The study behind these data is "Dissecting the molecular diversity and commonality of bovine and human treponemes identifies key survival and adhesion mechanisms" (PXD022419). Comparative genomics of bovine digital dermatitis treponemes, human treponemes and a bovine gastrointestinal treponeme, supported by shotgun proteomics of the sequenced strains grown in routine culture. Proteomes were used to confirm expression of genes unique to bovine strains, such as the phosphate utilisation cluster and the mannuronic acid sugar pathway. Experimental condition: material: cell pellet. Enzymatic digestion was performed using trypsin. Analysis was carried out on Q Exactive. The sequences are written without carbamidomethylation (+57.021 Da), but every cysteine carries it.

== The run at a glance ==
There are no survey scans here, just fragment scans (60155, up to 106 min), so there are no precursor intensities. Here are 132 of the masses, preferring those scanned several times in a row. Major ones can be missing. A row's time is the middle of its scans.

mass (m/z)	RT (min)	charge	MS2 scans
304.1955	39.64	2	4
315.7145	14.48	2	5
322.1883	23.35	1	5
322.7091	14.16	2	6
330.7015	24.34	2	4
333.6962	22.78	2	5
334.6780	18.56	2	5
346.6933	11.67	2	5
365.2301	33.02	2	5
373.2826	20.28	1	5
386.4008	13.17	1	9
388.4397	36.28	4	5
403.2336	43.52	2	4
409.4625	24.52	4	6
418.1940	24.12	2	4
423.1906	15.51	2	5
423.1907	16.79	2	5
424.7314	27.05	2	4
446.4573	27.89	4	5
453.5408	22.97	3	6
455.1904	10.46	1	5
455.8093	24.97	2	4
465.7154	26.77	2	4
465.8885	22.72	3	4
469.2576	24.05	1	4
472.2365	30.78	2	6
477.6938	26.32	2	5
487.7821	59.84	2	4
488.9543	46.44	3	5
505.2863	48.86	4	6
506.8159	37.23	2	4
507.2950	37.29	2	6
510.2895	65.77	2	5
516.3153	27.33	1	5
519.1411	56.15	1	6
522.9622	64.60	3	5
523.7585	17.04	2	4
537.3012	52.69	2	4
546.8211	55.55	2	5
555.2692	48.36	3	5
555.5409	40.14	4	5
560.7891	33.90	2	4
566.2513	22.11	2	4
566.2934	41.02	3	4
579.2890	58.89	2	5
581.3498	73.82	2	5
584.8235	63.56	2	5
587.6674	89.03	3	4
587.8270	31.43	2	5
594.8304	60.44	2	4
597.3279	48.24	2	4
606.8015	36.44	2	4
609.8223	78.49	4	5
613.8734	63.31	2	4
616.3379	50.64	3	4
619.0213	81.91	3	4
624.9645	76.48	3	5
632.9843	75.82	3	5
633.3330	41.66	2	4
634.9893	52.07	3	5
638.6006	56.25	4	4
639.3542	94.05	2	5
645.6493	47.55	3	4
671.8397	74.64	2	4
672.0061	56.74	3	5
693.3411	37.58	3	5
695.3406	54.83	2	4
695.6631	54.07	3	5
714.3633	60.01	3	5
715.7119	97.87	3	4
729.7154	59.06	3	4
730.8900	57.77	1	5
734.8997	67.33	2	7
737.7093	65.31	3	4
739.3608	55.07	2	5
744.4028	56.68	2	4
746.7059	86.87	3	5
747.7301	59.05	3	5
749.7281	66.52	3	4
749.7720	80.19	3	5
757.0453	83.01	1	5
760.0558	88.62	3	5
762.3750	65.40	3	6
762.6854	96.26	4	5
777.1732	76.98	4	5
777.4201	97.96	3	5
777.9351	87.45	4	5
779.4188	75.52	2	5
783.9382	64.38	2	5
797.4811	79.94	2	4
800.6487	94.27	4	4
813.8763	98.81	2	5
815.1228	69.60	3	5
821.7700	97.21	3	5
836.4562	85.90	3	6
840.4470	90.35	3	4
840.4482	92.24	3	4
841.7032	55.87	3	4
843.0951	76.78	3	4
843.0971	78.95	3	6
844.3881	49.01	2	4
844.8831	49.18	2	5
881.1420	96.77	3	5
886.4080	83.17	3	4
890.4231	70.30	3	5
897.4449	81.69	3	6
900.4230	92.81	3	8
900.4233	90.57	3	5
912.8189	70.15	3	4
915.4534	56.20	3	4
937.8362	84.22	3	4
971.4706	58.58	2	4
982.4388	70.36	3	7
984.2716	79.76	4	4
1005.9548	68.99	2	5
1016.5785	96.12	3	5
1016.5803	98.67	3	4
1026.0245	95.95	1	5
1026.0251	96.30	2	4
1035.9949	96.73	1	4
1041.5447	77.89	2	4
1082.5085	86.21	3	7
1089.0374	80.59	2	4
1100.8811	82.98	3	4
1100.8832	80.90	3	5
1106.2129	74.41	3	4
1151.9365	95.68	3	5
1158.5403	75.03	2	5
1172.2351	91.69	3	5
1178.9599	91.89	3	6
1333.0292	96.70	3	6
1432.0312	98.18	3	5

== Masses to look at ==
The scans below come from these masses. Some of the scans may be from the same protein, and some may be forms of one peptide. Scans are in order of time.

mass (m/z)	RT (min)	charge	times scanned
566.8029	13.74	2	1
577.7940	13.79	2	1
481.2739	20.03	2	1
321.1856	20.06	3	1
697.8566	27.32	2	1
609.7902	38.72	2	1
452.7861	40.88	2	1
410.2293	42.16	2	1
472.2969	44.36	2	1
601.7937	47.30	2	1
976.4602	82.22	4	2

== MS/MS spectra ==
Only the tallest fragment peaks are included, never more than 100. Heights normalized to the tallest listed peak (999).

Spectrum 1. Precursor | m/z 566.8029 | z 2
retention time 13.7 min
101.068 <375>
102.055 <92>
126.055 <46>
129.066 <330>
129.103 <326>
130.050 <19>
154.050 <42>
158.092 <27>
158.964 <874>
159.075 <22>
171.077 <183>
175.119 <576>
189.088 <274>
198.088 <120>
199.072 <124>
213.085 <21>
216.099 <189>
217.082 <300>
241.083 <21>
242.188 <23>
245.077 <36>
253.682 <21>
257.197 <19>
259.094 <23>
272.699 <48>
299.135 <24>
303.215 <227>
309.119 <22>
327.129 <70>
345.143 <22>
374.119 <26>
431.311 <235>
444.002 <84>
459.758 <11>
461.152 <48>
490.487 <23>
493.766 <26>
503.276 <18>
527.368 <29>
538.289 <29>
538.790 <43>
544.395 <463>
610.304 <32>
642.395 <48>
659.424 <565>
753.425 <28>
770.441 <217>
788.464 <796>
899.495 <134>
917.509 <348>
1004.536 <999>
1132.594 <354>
Rank 1: GASEEDLKKR
ID confidence: 99%
Identified fragments: {"1004.536": "y8", "788.464": "y6", "175.119": "y1", "659.424": "y5", "544.395": "y4", "1132.594": "parent", "917.509": "y7", "129.066": "b2", "217.082": "internal SE", "189.088": "internal SE-CO", "431.311": "y3", "303.215": "y2", "216.099": "b3", "899.495": "y7-H2O", "199.072": "internal SE-H2O", "198.088": "b3-H2O", "102.055": "immonium E", "327.129": "b4-H2O", "642.395": "y5-NH3", "461.152": "internal SEED", "245.077": "internal ED", "538.289": "y9++", "527.368": "y4-NH3", "158.092": "y1-NH3", "374.119": "internal EED", "493.766": "y8-H2O++", "259.094": "internal EE", "242.188": "internal LK", "159.075": "internal AS", "345.143": "b4", "241.083": "internal EE-H2O", "257.197": "internal KK"}

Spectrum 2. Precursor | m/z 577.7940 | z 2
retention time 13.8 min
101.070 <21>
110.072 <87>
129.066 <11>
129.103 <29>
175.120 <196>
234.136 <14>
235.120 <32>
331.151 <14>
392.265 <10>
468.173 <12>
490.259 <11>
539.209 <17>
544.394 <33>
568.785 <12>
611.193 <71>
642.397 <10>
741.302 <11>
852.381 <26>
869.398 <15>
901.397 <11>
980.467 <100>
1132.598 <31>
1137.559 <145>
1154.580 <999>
Rank 1: GASEEDLKKR + a sodium ion in place of a proton (+21.982 Da) (site open)
ID confidence: 40%
Identified fragments: {"1154.580": "parent", "175.120": "y1", "980.467": "b9", "611.193": "b6", "544.394": "y4", "101.070": "a2", "568.785": "parent-H2O++", "129.066": "b2", "642.397": "y5-NH3"}

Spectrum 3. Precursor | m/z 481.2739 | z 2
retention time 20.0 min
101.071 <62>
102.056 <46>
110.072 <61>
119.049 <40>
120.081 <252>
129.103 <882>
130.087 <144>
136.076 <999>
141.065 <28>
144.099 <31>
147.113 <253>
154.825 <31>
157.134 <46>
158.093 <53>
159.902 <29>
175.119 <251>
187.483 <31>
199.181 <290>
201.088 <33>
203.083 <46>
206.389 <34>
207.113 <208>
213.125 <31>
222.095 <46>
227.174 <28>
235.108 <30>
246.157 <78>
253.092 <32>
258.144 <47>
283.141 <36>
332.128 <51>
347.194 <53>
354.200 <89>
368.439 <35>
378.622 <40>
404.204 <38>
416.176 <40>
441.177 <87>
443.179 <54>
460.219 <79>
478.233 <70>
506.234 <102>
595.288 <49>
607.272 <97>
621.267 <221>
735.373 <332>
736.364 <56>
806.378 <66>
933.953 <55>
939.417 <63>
Rank 1: IIKEMAEK
ID confidence: 99%
Identified fragments: {"129.103": "y1-H2O", "735.373": "y6", "199.181": "a2", "147.113": "y1", "130.087": "y1-NH3", "607.272": "y5", "460.219": "y4-H2O", "478.233": "y4", "347.194": "y3", "332.128": "internal EMA", "258.144": "y2-H2O", "102.056": "immonium E", "227.174": "b2"}

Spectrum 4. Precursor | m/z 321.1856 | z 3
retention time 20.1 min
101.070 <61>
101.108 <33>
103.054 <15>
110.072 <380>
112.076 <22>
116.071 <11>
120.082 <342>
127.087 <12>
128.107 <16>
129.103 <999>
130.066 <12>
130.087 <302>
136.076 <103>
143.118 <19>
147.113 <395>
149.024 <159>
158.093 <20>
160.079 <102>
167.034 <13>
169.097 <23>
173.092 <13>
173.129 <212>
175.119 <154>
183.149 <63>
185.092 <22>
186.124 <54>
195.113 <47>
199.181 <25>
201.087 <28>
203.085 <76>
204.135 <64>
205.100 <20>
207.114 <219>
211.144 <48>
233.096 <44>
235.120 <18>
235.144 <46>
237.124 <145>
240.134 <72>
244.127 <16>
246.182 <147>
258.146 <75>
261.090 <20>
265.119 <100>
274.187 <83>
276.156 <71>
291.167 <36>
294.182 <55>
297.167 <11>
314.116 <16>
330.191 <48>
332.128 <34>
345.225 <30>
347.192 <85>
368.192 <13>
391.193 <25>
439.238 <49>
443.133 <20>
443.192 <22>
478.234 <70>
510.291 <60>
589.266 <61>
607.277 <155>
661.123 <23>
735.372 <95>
The same neutral mass as scan 3, at another charge and at about the same time. Recurring here: scan 3's y1, y3, y4, y5 and y6.
Rank 1: IIKEMAEK
ID confidence: 99%
Identified fragments: {"129.103": "y1-H2O", "147.113": "y1", "130.087": "y1-NH3", "607.277": "y5", "735.372": "y6", "347.192": "y3", "258.146": "y2-H2O", "276.156": "y2", "478.234": "y4", "589.266": "y5-H2O", "332.128": "internal EMA", "101.108": "immonium K", "199.181": "a2", "314.116": "internal EMA-H2O", "368.192": "y6++", "130.066": "y2-NH3++"}

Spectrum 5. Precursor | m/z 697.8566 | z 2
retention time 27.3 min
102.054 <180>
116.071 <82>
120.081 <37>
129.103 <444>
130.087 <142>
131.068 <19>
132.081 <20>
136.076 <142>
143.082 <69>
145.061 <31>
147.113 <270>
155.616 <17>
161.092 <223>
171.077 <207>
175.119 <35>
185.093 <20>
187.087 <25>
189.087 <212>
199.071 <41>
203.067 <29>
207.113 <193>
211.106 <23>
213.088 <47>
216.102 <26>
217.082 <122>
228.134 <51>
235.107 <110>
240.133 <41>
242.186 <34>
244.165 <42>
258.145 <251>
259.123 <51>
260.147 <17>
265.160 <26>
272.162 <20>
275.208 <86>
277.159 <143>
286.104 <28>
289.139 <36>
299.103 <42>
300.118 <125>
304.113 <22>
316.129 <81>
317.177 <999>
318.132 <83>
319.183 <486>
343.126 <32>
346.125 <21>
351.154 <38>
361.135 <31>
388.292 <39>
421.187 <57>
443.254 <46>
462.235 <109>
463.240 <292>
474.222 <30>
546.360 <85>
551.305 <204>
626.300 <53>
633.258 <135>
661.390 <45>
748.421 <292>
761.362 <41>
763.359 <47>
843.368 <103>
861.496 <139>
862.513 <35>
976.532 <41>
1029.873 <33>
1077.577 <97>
Rank 1: TSETDLSDSALKK
ID confidence: 99%
Identified fragments: {"129.103": "y1-H2O", "748.421": "y7", "147.113": "y1", "161.092": "a2", "189.087": "b2", "171.077": "b2-H2O", "102.054": "immonium E", "130.087": "y1-NH3", "300.118": "b3-H2O", "1077.577": "y10", "275.208": "y2", "546.360": "y5", "318.132": "b3", "661.390": "y6", "976.532": "y9", "388.292": "y3", "361.135": "internal SDSA", "346.125": "internal ETD", "272.162": "internal SAL"}

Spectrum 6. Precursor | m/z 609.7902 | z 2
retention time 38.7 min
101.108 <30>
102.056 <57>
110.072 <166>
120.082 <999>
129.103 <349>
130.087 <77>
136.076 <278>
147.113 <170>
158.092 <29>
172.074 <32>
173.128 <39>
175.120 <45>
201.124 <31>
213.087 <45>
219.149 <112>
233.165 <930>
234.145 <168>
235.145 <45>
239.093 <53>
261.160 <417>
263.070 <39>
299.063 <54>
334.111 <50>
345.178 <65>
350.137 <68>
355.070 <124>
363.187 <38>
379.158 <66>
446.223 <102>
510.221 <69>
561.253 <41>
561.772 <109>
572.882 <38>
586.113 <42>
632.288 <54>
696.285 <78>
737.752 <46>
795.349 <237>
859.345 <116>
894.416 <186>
Rank 1: IFVYADM(ox)ESK
ID confidence: 99%
Identified fragments: {"120.082": "immonium F", "233.165": "a2", "261.160": "b2", "129.103": "y1-H2O", "136.076": "immonium Y", "795.349": "y7-CH4SO", "894.416": "y8-CH4SO", "147.113": "y1", "234.145": "y2", "859.345": "y7", "446.223": "y4-CH4SO", "696.285": "y6", "130.087": "y1-NH3", "510.221": "y4", "345.178": "y3-H2O", "102.056": "immonium E", "632.288": "y6-CH4SO", "561.253": "y5-CH4SO", "263.070": "internal DM(ox)", "363.187": "y3", "101.108": "immonium K"}

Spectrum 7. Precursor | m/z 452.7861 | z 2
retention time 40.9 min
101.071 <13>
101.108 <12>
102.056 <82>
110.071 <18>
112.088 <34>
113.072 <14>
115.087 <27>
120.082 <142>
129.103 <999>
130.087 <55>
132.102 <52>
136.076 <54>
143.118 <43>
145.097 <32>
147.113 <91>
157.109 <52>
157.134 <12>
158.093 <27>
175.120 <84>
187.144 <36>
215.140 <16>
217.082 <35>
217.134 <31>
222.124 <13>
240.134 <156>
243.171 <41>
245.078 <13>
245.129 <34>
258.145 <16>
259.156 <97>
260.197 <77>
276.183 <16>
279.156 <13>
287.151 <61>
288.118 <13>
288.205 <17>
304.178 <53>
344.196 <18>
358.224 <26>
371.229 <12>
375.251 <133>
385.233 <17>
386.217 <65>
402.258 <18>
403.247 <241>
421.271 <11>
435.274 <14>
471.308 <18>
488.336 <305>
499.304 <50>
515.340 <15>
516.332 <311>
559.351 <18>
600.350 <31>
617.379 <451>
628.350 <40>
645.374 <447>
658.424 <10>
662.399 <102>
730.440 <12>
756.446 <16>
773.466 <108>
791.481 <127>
Rank 1: RFVLEKL
ID confidence: 99%
Identified fragments: {"617.379": "a5", "645.374": "b5", "516.332": "b4", "488.336": "a4", "403.247": "b3", "120.082": "immonium F", "375.251": "a3", "773.466": "b6", "102.056": "immonium E", "260.197": "y2", "386.217": "b3-NH3", "287.151": "b2-NH3", "304.178": "b2", "132.102": "y1", "499.304": "b4-NH3", "243.171": "y2-NH3", "628.350": "b5-NH3", "112.088": "immonium R-NH3", "385.233": "b3-H2O", "756.446": "b6-NH3", "276.183": "a2", "371.229": "y3-H2O", "101.108": "immonium K"}

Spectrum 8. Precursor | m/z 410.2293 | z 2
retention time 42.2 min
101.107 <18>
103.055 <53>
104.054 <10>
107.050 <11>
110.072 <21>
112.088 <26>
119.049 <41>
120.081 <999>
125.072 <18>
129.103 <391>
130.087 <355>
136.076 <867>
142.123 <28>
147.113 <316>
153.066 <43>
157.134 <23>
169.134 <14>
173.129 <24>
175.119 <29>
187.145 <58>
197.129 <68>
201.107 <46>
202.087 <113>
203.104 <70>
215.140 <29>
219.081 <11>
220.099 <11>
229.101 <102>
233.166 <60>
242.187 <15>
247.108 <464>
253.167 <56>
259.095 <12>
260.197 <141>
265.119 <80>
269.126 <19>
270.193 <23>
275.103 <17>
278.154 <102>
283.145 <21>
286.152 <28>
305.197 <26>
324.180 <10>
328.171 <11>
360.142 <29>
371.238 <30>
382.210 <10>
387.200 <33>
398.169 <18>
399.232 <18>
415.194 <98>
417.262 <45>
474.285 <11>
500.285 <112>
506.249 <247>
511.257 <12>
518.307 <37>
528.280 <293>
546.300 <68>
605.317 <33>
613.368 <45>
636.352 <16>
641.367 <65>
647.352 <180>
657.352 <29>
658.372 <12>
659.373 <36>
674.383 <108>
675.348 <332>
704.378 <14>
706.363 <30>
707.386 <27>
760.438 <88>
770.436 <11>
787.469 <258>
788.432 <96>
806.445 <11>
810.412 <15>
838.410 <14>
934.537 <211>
Rank 1: ITEDTIK
ID confidence: 35%
Next best: ITVPMMK [25%]
Identified fragments under the best match: {"129.103": "y1-H2O", "130.087": "y1-NH3", "147.113": "y1", "260.197": "y2", "197.129": "b2-H2O", "187.145": "a2", "605.317": "y5", "706.363": "y6", "215.140": "b2", "101.107": "immonium K", "242.187": "y2-H2O"}

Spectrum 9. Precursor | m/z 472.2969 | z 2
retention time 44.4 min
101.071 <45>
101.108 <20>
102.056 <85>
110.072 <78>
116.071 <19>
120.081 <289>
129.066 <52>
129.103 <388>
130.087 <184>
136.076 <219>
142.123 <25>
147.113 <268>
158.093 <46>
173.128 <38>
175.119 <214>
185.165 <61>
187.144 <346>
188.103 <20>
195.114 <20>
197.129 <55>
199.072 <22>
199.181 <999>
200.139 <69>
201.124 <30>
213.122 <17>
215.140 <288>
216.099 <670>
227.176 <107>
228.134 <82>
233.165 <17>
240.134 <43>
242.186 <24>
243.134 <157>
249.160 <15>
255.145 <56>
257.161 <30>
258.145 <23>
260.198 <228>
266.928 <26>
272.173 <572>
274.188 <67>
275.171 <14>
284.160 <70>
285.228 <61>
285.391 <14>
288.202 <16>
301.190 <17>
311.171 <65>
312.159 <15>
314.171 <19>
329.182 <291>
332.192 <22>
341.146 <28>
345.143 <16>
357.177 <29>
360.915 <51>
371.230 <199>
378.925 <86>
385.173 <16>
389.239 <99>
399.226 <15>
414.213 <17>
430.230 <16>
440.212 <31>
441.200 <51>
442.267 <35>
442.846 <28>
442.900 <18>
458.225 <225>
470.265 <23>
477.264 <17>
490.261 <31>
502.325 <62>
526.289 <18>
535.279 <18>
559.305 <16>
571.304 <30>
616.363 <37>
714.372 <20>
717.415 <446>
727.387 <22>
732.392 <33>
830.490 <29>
Rank 1: LITNIELK
ID confidence: 95%
Identified fragments: {"199.181": "a2", "717.415": "y6", "129.103": "y1-H2O", "329.182": "internal ITN", "147.113": "y1", "260.198": "y2", "458.225": "internal TNIE", "371.230": "y3-H2O", "130.087": "y1-NH3", "227.176": "b2", "389.239": "y3", "102.056": "immonium E", "311.171": "internal ITN-H2O", "502.325": "y4", "616.363": "y5", "442.267": "b4", "357.177": "internal NIE", "242.186": "y2-H2O", "470.265": "internal NIEL", "101.108": "immonium K"}

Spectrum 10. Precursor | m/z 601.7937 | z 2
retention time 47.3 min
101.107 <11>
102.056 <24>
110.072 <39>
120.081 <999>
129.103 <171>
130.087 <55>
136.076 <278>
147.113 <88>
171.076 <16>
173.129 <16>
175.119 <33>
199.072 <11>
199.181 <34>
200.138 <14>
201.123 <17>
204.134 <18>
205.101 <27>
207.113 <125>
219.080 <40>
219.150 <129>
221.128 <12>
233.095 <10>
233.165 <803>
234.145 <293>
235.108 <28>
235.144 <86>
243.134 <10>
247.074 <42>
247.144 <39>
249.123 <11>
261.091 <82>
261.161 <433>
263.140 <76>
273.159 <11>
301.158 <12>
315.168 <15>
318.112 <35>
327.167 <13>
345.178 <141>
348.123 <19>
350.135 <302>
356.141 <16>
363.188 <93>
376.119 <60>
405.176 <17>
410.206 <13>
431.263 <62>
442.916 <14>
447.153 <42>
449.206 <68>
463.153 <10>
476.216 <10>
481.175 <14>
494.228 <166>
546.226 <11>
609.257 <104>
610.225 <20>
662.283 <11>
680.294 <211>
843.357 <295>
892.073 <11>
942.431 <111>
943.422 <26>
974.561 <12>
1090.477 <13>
Compared with scan 6, this peptide measures about 15.99 Da lighter. The peaks in common include scan 6's b2, y1, y2 and y3. Shifted by that mass: that scan's y4 to 494.228, y6 to 680.294, y7 to 843.357.
Rank 1: IFVYADMESK
ID confidence: 99%
Identified fragments: {"120.081": "immonium F", "233.165": "a2", "261.161": "b2", "350.135": "internal YAD", "843.357": "y7", "234.145": "y2", "136.076": "immonium Y", "680.294": "y6", "129.103": "y1-H2O", "494.228": "y4", "345.178": "y3-H2O", "219.150": "internal FV-CO", "207.113": "internal YA-CO", "942.431": "y8", "609.257": "y5", "363.188": "y3", "147.113": "y1", "235.144": "internal VY-CO", "261.091": "internal ME", "263.140": "internal VY", "449.206": "internal VYAD", "376.119": "internal DME", "130.087": "y1-NH3", "247.074": "internal DM", "447.153": "internal ADME", "219.080": "internal DM-CO", "247.144": "internal FV", "318.112": "internal ADM", "235.108": "internal YA", "102.056": "immonium E", "348.123": "internal MES", "481.175": "internal YADM", "410.206": "internal FVY", "662.283": "y6-H2O", "101.107": "immonium K", "476.216": "y4-H2O", "463.153": "internal DMES", "233.095": "internal ME-CO"}

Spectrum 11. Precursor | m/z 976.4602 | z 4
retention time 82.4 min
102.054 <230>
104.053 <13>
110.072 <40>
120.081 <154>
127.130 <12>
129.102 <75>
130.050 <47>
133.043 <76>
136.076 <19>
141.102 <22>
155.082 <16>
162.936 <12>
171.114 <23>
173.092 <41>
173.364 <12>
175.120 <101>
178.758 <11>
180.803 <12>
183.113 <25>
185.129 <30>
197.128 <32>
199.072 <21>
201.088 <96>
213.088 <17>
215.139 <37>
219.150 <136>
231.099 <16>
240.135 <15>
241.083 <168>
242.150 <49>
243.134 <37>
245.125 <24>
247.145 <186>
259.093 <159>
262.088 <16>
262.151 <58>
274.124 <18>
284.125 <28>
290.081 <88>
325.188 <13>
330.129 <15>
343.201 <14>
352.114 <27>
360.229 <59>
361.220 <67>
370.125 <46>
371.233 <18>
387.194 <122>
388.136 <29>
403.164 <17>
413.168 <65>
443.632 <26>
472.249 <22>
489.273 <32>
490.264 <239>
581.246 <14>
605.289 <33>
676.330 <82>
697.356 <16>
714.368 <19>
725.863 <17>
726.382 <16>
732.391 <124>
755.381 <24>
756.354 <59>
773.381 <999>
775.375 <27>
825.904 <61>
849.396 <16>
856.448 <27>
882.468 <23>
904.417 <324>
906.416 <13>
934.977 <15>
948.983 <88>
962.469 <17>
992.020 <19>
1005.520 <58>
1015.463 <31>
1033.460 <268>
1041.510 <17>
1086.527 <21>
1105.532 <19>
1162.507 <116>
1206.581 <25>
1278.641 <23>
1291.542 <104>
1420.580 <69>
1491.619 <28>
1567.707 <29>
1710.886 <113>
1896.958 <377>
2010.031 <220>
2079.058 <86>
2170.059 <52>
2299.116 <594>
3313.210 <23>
Rank 1: FVLEKDPNAELHGFIGELCEIAEEEEMPADEVSR
ID confidence: 99%
Identified fragments: {"773.381": "y7", "2299.116": "b20", "1896.958": "b17", "904.417": "y8", "1033.460": "y9", "490.264": "y4", "102.054": "immonium E", "2010.031": "b18", "247.145": "b2", "241.083": "internal EE-H2O", "259.093": "internal EE", "120.081": "immonium F", "219.150": "a2", "732.391": "b6", "387.194": "y7++", "1162.507": "y10", "1710.886": "b15", "1291.542": "y11", "175.120": "y1", "201.088": "internal AE", "290.081": "internal CE", "948.983": "b17++", "676.330": "y6", "133.043": "immonium C(cam)", "1420.580": "y12", "361.220": "y3", "413.168": "internal PADE", "756.354": "y7-NH3", "360.229": "b3", "262.151": "y2", "1005.520": "b18++", "2170.059": "b19", "370.125": "internal EEE-H2O", "173.092": "internal AE-CO", "110.072": "immonium H", "243.134": "internal LE", "215.139": "internal LE-CO", "605.289": "y5", "489.273": "b4", "1015.463": "y9-H2O", "185.129": "internal IA", "388.136": "internal EEE", "284.125": "internal PAD", "1491.619": "y13", "1206.581": "b21++", "245.125": "y2-NH3", "755.381": "y7-H2O", "171.114": "internal IG", "472.249": "b8++", "274.124": "internal LC", "403.164": "internal ELC", "725.863": "b13++", "213.088": "internal DP", "231.099": "internal EE-CO", "697.356": "b12++", "262.088": "internal CE-CO", "330.129": "internal AEE", "104.053": "immonium M"}

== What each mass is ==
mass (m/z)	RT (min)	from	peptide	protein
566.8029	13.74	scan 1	GASEEDLKKR	PrrA (A0A191VM84)
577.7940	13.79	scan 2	GASEEDLKKR plus a sodium ion in place of a proton (+21.982 Da), site not determined (only a guess)	PrrA (A0A191VM84), if the peptide is right
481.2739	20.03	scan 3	IIKEMAEK	Cytidylate kinase-like family protein (A0A0B7GXU6)
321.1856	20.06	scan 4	IIKEMAEK	Cytidylate kinase-like family protein (A0A0B7GXU6)
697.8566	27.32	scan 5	TSETDLSDSALKK	Cytidylate kinase-like family protein (A0A0B7GXU6)
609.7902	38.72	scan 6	IFVYADM(ox)ESK	Cytidylate kinase-like family protein (A0A0B7GXU6)
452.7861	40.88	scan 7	RFVLEKL	PrrA (A0A191VM84)
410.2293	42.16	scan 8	ITEDTIK (only a guess)	-
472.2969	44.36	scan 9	LITNIELK	Glycerophosphodiester phosphodiesterase (A0A0B7GUK9)
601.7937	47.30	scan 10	IFVYADMESK	Cytidylate kinase-like family protein (A0A0B7GXU6)
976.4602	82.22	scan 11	FVLEKDPNAELHGFIGELCEIAEEEEMPADEVSR	PrrA (A0A191VM84)

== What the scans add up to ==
- Scans 1, 7 and 11: 3 peptides of PrrA (A0A191VM84, Treponema phagedenis). These scans cover residues 215-258 and 295-301 of its 301 residues. Scan 2 may belong here too.
- Scans 3, 4, 5, 6 and 10: 3 peptides of Cytidylate kinase-like family protein (TPHV1_190048, A0A0B7GXU6, Treponema phagedenis). These scans cover residues 117-124, 146-155 and 163-175 of its 224 residues.